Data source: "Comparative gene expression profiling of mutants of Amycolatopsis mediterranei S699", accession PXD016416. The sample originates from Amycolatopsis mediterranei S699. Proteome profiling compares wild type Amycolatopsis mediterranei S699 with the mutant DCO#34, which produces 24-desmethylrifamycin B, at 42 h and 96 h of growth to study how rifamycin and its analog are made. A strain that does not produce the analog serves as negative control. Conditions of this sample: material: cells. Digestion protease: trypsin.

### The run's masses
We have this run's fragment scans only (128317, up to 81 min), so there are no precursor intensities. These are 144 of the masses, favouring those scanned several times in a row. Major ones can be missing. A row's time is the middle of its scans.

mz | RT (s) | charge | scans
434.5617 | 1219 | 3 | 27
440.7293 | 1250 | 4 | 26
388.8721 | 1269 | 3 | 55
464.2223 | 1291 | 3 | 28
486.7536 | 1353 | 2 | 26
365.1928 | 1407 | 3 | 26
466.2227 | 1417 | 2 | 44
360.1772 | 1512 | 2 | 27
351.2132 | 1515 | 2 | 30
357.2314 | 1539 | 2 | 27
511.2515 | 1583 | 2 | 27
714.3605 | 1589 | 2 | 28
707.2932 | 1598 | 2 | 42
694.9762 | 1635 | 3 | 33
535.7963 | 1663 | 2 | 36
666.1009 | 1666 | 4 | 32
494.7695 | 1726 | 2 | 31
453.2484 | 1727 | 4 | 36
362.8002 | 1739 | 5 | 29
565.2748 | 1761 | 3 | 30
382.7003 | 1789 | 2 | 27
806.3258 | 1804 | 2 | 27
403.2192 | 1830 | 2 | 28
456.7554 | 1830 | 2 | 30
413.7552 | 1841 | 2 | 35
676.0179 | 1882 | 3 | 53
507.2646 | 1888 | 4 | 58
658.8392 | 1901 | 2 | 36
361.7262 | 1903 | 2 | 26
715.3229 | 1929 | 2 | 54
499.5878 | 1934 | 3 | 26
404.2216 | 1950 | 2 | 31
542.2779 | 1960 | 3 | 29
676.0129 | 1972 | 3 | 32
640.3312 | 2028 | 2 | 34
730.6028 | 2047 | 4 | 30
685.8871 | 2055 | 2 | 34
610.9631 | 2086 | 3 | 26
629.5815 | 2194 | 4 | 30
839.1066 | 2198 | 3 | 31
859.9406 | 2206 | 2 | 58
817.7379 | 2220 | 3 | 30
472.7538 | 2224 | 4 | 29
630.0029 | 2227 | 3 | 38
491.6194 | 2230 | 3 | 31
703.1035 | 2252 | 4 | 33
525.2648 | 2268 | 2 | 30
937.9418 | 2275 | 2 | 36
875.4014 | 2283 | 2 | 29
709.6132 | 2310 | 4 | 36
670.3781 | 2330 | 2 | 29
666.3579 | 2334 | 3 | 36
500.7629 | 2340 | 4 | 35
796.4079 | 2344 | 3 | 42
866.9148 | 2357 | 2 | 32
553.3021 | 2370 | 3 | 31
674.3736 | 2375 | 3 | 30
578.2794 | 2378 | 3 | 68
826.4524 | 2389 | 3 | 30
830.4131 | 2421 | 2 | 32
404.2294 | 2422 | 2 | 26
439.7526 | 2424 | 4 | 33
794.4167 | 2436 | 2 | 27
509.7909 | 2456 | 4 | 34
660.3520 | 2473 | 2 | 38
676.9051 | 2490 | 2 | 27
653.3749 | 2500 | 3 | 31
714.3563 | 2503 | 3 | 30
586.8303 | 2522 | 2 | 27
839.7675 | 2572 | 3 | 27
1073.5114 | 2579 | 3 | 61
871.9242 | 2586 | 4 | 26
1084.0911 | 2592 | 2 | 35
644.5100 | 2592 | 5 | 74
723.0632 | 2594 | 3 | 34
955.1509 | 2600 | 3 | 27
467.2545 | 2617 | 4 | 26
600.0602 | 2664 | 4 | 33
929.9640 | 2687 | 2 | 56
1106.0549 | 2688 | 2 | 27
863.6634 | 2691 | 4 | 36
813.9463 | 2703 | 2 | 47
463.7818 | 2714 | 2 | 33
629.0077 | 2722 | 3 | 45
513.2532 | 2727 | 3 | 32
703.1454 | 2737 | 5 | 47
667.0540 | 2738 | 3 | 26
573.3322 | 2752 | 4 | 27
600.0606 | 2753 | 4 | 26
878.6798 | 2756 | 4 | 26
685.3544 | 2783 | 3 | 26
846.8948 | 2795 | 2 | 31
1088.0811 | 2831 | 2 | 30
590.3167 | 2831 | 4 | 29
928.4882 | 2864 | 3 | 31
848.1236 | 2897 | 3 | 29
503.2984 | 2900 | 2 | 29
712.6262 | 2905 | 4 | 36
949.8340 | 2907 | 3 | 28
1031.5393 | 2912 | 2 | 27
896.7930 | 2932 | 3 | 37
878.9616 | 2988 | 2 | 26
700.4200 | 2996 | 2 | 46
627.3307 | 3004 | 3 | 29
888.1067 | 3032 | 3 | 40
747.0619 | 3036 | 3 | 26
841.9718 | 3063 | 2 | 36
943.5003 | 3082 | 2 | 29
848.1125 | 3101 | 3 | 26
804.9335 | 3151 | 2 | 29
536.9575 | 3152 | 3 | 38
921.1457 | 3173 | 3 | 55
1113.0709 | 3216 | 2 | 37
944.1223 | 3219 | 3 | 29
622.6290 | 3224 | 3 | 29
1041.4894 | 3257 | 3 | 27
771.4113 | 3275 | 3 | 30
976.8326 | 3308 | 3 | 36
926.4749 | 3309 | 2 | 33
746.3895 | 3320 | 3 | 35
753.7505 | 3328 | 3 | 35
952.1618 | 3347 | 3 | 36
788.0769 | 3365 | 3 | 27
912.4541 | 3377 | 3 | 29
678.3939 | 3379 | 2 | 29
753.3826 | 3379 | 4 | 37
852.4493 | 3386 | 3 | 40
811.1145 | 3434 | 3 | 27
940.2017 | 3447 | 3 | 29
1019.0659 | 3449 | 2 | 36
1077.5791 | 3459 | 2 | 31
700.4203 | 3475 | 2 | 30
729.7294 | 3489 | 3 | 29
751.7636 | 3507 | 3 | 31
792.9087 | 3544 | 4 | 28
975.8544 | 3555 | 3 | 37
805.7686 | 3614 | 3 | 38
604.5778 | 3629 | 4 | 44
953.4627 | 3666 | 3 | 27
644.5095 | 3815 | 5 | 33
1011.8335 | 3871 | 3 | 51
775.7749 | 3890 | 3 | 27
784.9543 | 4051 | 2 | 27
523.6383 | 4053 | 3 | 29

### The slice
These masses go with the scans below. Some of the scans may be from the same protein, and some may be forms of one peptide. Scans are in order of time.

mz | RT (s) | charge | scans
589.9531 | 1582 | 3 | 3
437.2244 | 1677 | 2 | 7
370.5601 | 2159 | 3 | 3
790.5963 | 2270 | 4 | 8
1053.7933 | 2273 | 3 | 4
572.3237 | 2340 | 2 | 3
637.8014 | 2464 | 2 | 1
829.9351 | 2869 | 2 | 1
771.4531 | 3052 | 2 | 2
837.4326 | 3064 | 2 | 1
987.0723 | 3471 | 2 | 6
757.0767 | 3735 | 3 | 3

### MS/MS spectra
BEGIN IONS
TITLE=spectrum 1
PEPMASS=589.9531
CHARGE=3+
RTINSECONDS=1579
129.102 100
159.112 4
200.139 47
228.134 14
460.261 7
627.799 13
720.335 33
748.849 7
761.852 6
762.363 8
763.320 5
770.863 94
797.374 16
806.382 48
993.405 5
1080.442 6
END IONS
Matches: none found

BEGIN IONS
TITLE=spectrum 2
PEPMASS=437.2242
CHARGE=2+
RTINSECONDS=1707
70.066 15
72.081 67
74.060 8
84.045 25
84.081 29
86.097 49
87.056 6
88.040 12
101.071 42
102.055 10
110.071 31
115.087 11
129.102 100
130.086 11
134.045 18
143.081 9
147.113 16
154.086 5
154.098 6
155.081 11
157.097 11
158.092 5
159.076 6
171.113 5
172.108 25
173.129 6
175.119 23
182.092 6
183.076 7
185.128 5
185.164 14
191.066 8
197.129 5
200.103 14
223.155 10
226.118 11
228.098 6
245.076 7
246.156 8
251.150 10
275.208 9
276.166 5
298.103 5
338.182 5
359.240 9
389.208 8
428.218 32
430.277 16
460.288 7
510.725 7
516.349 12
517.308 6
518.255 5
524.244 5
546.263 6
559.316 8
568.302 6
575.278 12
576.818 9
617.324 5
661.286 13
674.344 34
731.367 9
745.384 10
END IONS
Matches: {"QADEALAR": "99%"}
From: Uncharacterized protein (RAM_01190, A0A9R0NQF1)
Assignments:
E-H2O immonium	84.045
L/I immonium	86.097
D immonium	88.040
a1	101.071
E immonium	102.055
y1-NH3	158.092
a2	172.108
y1	175.119
b2-H2O	182.092
b2-NH3	183.076
b2	200.103
y2	246.156
b3-NH3	298.103
y3	359.240
precursor-H2O(2+)	428.218
y4	430.277
y5	559.316
y6	674.344
y7	745.384

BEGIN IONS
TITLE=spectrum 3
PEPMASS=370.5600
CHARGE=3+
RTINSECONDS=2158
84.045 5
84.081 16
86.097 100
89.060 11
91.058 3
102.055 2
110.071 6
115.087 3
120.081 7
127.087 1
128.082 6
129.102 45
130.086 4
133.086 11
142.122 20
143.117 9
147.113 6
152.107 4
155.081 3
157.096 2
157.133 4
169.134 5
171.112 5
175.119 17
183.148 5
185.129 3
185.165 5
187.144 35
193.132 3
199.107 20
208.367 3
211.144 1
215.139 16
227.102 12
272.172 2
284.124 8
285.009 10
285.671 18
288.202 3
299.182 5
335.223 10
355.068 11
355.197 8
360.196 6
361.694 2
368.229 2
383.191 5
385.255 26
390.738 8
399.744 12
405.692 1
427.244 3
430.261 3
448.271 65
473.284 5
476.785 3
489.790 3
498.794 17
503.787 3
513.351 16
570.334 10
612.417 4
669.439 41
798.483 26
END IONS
Matches: {"ITPEGVKPIR": "99%"}
From: Uncharacterized protein (RAM_01190, A0A9R0NQF1)
Assignments:
E-H2O immonium	84.045
K-NH3 immonium	84.081
L/I immonium	86.097
E immonium	102.055
internal GV-CO	129.102
internal GV	157.096
internal TP-CO	171.112
y1	175.119
internal PI-CO	183.148
a2	187.144
y3(2+)	193.132
internal TP	199.107
internal PI	211.144
b2	215.139
internal PE	227.102
internal PEG	284.124
y2	288.202
y8(3+)	299.182
y6(2+)	335.223
y3-NH3	368.229
internal PEGV	383.191
y3	385.255
y7-H2O(2+)	390.738
y7(2+)	399.744
y8(2+)	448.271
y9-H2O(2+)	489.790
y9(2+)	498.794
y4	513.351
y5	612.417
y6	669.439
y7	798.483

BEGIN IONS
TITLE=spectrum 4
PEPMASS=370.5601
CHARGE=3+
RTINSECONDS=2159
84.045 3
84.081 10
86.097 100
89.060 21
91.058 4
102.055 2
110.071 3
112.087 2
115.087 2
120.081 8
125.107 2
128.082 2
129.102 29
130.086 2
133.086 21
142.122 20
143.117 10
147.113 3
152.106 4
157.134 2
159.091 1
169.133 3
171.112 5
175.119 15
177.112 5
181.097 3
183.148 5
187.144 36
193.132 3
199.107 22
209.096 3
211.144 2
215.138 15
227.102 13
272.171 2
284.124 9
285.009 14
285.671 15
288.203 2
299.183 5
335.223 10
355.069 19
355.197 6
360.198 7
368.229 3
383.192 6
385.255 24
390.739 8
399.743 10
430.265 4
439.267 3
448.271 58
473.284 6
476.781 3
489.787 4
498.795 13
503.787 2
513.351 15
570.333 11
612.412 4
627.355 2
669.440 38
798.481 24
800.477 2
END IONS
Same precursor as scan 3 and at about the same time. The peaks in common include that scan's y5, y6, y6(2+), y7, y7(2+), y8(2+), y8(3+) and y9(2+).
Matches: {"ITPEGVKPIR": "99%"}
From: Uncharacterized protein (RAM_01190, A0A9R0NQF1)
Assignments:
E-H2O immonium	84.045
K-NH3 immonium	84.081
L/I immonium	86.097
E immonium	102.055
R-NH3 immonium	112.087
internal TP-CO	171.112
y1	175.119
internal TP-H2O	181.097
internal PI-CO	183.148
a2	187.144
y3(2+)	193.132
internal TP	199.107
internal PI	211.144
b2	215.138
internal PE	227.102
internal PEG	284.124
y2	288.203
y8(3+)	299.183
y6(2+)	335.223
y3-NH3	368.229
internal PEGV	383.192
y3	385.255
y7-H2O(2+)	390.739
y7(2+)	399.743
y8-H2O(2+)	439.267
y8(2+)	448.271
y9-H2O(2+)	489.787
y9(2+)	498.795
y4	513.351
y5	612.412
y6	669.440
y7	798.481

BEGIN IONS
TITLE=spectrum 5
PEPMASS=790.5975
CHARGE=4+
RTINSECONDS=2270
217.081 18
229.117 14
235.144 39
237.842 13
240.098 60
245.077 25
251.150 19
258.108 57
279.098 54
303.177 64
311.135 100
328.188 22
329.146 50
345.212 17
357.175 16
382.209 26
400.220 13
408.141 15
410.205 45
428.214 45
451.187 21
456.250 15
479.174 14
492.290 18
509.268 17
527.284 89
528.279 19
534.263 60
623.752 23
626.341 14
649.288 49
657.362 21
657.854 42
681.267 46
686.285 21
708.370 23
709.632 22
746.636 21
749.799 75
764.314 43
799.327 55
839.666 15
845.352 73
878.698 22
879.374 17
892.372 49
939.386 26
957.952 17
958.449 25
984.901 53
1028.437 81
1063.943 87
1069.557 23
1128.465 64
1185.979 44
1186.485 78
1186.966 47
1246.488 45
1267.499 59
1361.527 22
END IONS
Matches: {"VVEQAVYDEASGQWVHDGSGSGHDDSGTGGR": "99%"}
From: Uncharacterized protein (RAM_47460, A0A9R0P8N2)
Assignments:
internal DE-CO	217.081
internal VE	229.117
internal EQ-H2O	240.098
internal DE	245.077
internal EQ	258.108
internal YD	279.098
internal EQA-H2O	311.135
b3	328.188
internal EQA	329.146
internal VEQ	357.175
internal YDE	408.141
internal VEQA	428.214
y9(2+)	451.187
b4	456.250
internal YDEA	479.174
b5-H2O	509.268
b5	527.284
y6	534.263
y14(2+)	623.752
b6	626.341
y7	649.288
y15(2+)	681.267
y22(3+)	709.632
y16(2+)	749.799
y8	764.314
y17(2+)	799.327
y25(3+)	845.352
y18(2+)	892.372
y20(2+)	984.901
y21(2+)	1028.437
y22(2+)	1063.943
y23(2+)	1128.465
y24(2+)	1185.979
y24(2+) M+1	1186.485
y14	1246.488
y25(2+)	1267.499
y15	1361.527

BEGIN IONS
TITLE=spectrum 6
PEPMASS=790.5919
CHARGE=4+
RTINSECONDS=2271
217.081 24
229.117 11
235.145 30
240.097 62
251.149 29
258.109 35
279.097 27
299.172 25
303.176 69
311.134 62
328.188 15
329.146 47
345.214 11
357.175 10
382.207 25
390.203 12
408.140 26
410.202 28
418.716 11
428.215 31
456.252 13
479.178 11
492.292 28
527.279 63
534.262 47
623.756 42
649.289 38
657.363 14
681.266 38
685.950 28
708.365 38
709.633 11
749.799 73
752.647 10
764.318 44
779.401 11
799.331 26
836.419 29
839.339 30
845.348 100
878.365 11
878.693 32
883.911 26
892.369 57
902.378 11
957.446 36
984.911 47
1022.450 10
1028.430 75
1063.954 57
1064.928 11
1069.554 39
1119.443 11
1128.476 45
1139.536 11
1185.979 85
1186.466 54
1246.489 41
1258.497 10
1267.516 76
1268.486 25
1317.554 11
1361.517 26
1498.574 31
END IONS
Same precursor as scan 5 and at about the same time. The peaks in common include that scan's y20(2+), y21(2+), y22(2+), y22(3+), y23(2+), y24(2+), y25(2+) and y25(3+).
Matches: {"VVEQAVYDEASGQWVHDGSGSGHDDSGTGGR": "90%"}
From: Uncharacterized protein (RAM_47460, A0A9R0P8N2)
Assignments:
internal VE	229.117
internal EQ-H2O	240.097
internal EQ	258.109
internal YD	279.097
internal QAV	299.172
internal EQA-H2O	311.134
b3	328.188
internal EQA	329.146
internal VEQ	357.175
y4	390.203
internal YDE	408.140
internal VEQA	428.215
b4	456.252
internal YDEA	479.178
b5	527.279
y6	534.262
y14(2+)	623.756
y7	649.289
y15(2+)	681.266
y21(3+)	685.950
y22(3+)	709.633
y16(2+)	749.799
y23(3+)	752.647
y8	764.318
y17(2+)	799.331
y25(3+)	845.348
y26(3+)	878.365
y26(3+) M+1	878.693
y18(2+)	892.369
b17(2+)	957.446
y20(2+)	984.911
y21(2+)	1028.430
y22(2+)	1063.954
y23-H2O(2+)	1119.443
y23(2+)	1128.476
y24(2+)	1185.979
y14	1246.489
y25-H2O(2+)	1258.497
y25(2+)	1267.516
y15	1361.517
y16	1498.574

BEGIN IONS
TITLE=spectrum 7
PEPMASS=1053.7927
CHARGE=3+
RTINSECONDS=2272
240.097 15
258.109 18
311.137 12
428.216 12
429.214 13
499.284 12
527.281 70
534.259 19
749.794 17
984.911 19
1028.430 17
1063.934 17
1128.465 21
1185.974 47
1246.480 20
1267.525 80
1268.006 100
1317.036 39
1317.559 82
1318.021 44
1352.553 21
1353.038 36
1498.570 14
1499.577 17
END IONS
The same neutral mass as scan 5, at another charge and at about the same time. Recurring here: scan 5's y14, y16(2+), y20(2+), y21(2+), y22(2+), y23(2+), y24(2+) and y25(2+).
Matches: {"VVEQAVYDEASGQWVHDGSGSGHDDSGTGGR": "90%"}
From: Uncharacterized protein (RAM_47460, A0A9R0P8N2)
Assignments:
y5-H2O	429.214
a5	499.284
b5	527.281
y6	534.259
y16(2+)	749.794
y20(2+)	984.911
y21(2+)	1028.430
y22(2+)	1063.934
y23(2+)	1128.465
y24(2+)	1185.974
y14	1246.480
y25(2+)	1267.525
y26(2+)	1317.036
y27(2+)	1352.553
y16	1498.570
y16 M+1	1499.577

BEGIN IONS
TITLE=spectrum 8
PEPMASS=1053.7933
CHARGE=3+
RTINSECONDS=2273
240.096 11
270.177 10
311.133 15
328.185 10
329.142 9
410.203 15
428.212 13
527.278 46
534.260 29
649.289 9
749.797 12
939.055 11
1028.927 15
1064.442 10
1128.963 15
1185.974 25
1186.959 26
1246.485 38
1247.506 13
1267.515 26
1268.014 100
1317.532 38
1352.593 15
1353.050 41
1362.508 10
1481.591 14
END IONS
Same precursor as scan 7 and at about the same time. The peaks in common include scan 7's b5, y6, y14, y16(2+), y24(2+) and y25(2+).
Matches: {"VVEQAVYDEASGQWVHDGSGSGHDDSGTGGR": "90%"}
From: Uncharacterized protein (RAM_47460, A0A9R0P8N2)
Assignments:
internal EQA-H2O	311.133
b3	328.185
internal EQA	329.142
internal VEQA	428.212
b5	527.278
y6	534.260
y7	649.289
y16(2+)	749.797
y24(2+)	1185.974
y14	1246.485
b24-NH3(2+)	1247.506
y25(2+)	1267.515

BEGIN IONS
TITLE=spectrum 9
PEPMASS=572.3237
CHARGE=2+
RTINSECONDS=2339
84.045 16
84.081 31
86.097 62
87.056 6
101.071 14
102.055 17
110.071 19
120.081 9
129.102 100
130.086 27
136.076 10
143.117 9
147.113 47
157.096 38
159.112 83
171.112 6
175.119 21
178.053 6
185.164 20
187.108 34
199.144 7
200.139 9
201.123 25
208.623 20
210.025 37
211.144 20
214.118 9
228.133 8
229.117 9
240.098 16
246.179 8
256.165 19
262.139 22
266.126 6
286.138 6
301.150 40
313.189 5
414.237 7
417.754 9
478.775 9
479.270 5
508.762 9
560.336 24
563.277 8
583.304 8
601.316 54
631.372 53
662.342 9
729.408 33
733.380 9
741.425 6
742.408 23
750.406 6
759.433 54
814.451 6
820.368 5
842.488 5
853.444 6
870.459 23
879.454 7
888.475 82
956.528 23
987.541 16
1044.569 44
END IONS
Matches: {"VGVEQANSLVK": "99%"}
From: Sugar ABC transporter periplasmic protein (RAM_22435, A0A9R0NYK4)
Assignments:
E-H2O immonium	84.045
K-NH3 immonium	84.081
L/I immonium	86.097
N immonium	87.056
Q immonium	101.071
E immonium	102.055
a2	129.102
y1-NH3	130.086
y1	147.113
b2	157.096
internal SL	201.123
internal VE	229.117
y2	246.179
b3	256.165
internal GVE	286.138
y5	560.336
y6	631.372
y7-H2O	741.425
y7-NH3	742.408
y7	759.433
y8-H2O	870.459
y8	888.475
y9	987.541
y10	1044.569

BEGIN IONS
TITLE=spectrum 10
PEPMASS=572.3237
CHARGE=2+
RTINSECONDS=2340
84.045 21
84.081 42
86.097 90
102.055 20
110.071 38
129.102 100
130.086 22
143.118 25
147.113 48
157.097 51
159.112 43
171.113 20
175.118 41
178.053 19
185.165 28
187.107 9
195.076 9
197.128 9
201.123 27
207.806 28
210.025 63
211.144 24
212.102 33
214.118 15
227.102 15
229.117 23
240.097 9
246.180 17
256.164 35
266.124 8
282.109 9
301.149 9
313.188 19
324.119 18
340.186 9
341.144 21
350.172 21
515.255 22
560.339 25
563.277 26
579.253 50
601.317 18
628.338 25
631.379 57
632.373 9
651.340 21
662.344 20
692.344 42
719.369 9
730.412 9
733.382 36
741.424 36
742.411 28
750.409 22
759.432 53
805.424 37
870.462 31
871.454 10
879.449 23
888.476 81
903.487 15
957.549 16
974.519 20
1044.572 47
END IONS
Same precursor as scan 9 and at about the same time. The peaks in common include that scan's b3, y1, y2, y5, y6, y7, y8 and y10.
Matches: {"VGVEQANSLVK": "99%"}
From: Sugar ABC transporter periplasmic protein (RAM_22435, A0A9R0NYK4)
Assignments:
E-H2O immonium	84.045
K-NH3 immonium	84.081
L/I immonium	86.097
E immonium	102.055
a2	129.102
y1-NH3	130.086
y1	147.113
b2	157.097
y2	246.180
b3	256.164
y5	560.339
y6	631.379
y7-H2O	741.424
y7-NH3	742.411
y7	759.432
y8-H2O	870.462
y8-NH3	871.454
y8	888.476
y10	1044.572

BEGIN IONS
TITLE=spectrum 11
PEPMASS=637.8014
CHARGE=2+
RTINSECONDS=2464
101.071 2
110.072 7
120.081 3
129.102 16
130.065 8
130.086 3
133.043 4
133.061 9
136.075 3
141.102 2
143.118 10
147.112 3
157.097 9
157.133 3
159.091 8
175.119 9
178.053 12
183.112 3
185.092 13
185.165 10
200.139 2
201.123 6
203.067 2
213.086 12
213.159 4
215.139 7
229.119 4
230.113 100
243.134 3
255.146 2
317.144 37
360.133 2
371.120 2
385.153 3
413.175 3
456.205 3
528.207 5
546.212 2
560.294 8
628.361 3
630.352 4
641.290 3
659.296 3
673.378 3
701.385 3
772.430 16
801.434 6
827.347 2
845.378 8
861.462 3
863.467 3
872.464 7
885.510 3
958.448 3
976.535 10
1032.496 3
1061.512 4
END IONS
Matches: {"IDSGTGQWISPN": "90%"}
From: Uncharacterized protein (RAM_47460, A0A9R0P8N2)
Assignments:
Q immonium	101.071
y1	133.061
internal SP-CO	157.097
W immonium	159.091
internal SP	185.092
a2	201.123
internal DS	203.067
y2-NH3	213.086
b2	229.119
y2	230.113
y3	317.144
b5-H2O	456.205
b7-H2O	641.290
b7	659.296
b8	845.378
b9	958.448

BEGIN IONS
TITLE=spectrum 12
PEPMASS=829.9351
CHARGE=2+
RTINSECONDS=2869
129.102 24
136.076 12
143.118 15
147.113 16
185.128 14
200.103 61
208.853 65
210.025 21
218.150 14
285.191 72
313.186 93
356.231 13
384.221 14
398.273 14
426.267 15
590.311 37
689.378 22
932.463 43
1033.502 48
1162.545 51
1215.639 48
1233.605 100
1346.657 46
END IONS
Matches: {"AAGLIAETDQVGASDLK": "99%"}
From: Uncharacterized protein (RAM_46575, A0A9R0P7R9)
Assignments:
y1-H2O	129.102
y1	147.113
internal IA	185.128
b3	200.103
a4	285.191
b4	313.186
a5	398.273
b5	426.267
y6	590.311
y7	689.378
y9	932.463
y10	1033.502
y11	1162.545
y12	1233.605
y13	1346.657

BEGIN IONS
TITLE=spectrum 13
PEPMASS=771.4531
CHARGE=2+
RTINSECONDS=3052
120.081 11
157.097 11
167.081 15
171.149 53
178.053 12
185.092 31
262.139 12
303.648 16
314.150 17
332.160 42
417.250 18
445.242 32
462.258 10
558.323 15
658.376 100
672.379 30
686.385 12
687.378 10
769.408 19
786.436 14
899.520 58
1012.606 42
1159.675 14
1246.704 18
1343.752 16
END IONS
Matches: {"VVPSFLLQPVTVDK": "99%"}
From: Sugar ABC transporter periplasmic protein (RAM_22435, A0A9R0NYK4)
Assignments:
F immonium	120.081
internal PS-CO	157.097
internal PS-H2O	167.081
a2	171.149
internal PS	185.092
y2	262.139
internal PSF-H2O	314.150
internal PSF	332.160
internal PSFL	445.242
y4	462.258
y6	658.376
y12(2+)	672.379
internal PSFLLQ	686.385
y7-NH3	769.408
y7	786.436
y8	899.520
y9	1012.606
y10	1159.675
y11	1246.704
y12	1343.752

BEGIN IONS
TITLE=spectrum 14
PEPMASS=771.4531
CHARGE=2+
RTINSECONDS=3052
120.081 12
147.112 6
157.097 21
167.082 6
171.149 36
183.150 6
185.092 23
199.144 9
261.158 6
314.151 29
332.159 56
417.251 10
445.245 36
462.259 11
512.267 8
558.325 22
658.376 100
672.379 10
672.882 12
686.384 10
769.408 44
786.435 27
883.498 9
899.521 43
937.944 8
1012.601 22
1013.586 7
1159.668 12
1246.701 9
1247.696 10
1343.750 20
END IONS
The same precursor as scan 13 and at about the same time. Shared peaks include that scan's y6, y7, y8, y9, y10, y11, y12 and y12(2+).
Matches: {"VVPSFLLQPVTVDK": "99%"}
From: Sugar ABC transporter periplasmic protein (RAM_22435, A0A9R0NYK4)
Assignments:
F immonium	120.081
y1	147.112
internal PS-CO	157.097
internal PS-H2O	167.082
a2	171.149
internal PS	185.092
b2	199.144
internal FL	261.158
internal PSF-H2O	314.151
internal PSF	332.159
internal PSFL	445.245
y4	462.259
internal PVTVD	512.267
internal PSFLL	558.325
y6	658.376
y12(2+)	672.379
y12(2+) M+1	672.882
internal PSFLLQ	686.384
y7-NH3	769.408
y7	786.435
y8	899.521
y9	1012.601
y10	1159.668
y11	1246.701
y11 M+1	1247.696
y12	1343.750

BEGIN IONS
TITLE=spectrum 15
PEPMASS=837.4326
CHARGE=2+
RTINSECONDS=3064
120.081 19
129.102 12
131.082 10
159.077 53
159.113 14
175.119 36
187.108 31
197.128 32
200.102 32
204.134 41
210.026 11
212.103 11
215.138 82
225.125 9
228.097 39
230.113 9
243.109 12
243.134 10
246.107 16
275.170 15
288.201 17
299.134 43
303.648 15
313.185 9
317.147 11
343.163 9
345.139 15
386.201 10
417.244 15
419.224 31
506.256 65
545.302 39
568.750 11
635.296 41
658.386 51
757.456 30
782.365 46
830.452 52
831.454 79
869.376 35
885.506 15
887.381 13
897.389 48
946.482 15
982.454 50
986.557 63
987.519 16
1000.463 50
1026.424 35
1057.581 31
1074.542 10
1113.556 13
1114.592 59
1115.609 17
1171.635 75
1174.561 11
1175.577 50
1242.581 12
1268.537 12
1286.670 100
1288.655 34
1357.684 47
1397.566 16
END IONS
Matches: {"SASAADGGATQVLQELR": "90%"}
From: Uncharacterized protein (RAM_01190, A0A9R0NQF1)
Assignments:
a2	131.082
b2	159.077
y1	175.119
internal ASA-H2O	212.103
b3-H2O	228.097
internal ASA	230.113
b3	246.107
y2	288.201
b4-H2O	299.134
b4	317.147
internal SAAD	345.139
y3	417.244
y4	545.302
y5	658.386
y6	757.456
y7	885.506
y8	986.557
y9	1057.581
y11	1171.635
y12	1286.670
y13	1357.684
Likely interfering peptide: EIETYHNLLEGGQEDFESSGAGK/3 at m/z 837.38, with y2 204.134, b2 243.134, y3 275.170, y5 419.224, y6 506.256, y7 635.296, y8 782.365, b7 887.381, y9 897.389, b8 1000.463, b9 1113.556, y13 1268.537, y14 1397.566

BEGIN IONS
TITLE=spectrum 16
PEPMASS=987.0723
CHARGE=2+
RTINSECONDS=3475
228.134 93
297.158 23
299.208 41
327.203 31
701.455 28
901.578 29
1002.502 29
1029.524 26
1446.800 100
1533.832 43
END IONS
Matches: {"VAGVLSPYDGLSIGILSALK": "90%"}
From: Sugar ABC transporter periplasmic protein (RAM_22435, A0A9R0NYK4)
Assignments:
b3	228.134
a4	299.208
b4	327.203
y7	701.455
y9	901.578
y14	1446.800
y15	1533.832

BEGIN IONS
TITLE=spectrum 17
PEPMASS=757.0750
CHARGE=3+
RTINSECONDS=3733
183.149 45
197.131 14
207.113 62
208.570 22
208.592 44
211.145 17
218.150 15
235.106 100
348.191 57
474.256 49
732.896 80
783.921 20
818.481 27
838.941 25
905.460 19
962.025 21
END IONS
Matches: {"SFLLDQTPQLGNHPYGLAVAK": "90%"}
From: Uncharacterized protein (RAM_01190, A0A9R0NQF1)
Assignments:
a2	207.113
y2	218.150
b2	235.106
b3	348.191
y14(2+)	732.896
y8	818.481
y16-NH3(2+)	838.941

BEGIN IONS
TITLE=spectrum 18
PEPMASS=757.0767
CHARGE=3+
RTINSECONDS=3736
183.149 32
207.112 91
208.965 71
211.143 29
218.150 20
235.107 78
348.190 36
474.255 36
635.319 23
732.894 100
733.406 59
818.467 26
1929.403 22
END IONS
Same precursor as scan 17 and at about the same time. Recurring here: scan 17's b2, b3, y2, y8 and y14(2+).
Matches: {"SFLLDQTPQLGNHPYGLAVAK": "90%"}
From: Uncharacterized protein (RAM_01190, A0A9R0NQF1)
Assignments:
a2	207.112
y2	218.150
b2	235.107
b3	348.190
y14(2+)	732.894
y8	818.467

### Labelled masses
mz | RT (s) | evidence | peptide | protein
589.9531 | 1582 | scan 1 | not assigned | -
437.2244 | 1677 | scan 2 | QADEALAR | Uncharacterized protein (A0A9R0NQF1)
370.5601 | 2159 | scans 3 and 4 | ITPEGVKPIR | Uncharacterized protein (A0A9R0NQF1)
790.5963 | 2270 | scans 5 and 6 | VVEQAVYDEASGQWVHDGSGSGHDDSGTGGR | Uncharacterized protein (A0A9R0P8N2)
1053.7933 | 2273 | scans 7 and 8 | VVEQAVYDEASGQWVHDGSGSGHDDSGTGGR | Uncharacterized protein (A0A9R0P8N2)
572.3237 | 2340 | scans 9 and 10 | VGVEQANSLVK | Sugar ABC transporter periplasmic protein (A0A9R0NYK4)
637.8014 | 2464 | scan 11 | IDSGTGQWISPN | Uncharacterized protein (A0A9R0P8N2)
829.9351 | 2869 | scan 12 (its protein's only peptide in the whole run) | AAGLIAETDQVGASDLK | Uncharacterized protein (A0A9R0P7R9) (rests on one peptide)
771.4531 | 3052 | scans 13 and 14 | VVPSFLLQPVTVDK | Sugar ABC transporter periplasmic protein (A0A9R0NYK4)
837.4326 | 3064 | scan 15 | SASAADGGATQVLQELR | Uncharacterized protein (A0A9R0NQF1)
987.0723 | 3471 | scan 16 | VAGVLSPYDGLSIGILSALK | Sugar ABC transporter periplasmic protein (A0A9R0NYK4)
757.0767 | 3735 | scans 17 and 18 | SFLLDQTPQLGNHPYGLAVAK | Uncharacterized protein (A0A9R0NQF1)

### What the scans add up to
- Scans 2, 3, 4, 15, 17 and 18: 4 peptides of Uncharacterized protein (RAM_01190, A0A9R0NQF1). These scans cover residues 49-58, 75-95, 100-116 and 121-128 of its 149 residues.
- Scans 5, 6, 7, 8 and 11: 2 peptides of Uncharacterized protein (RAM_47460, A0A9R0P8N2). These scans cover residues 78-108 and 223-234 of its 234 residues.
- Scans 9, 10, 13, 14 and 16: 3 peptides of Sugar ABC transporter periplasmic protein (RAM_22435, A0A9R0NYK4). These scans cover residues 150-160, 243-262 and 336-349 of its 368 residues.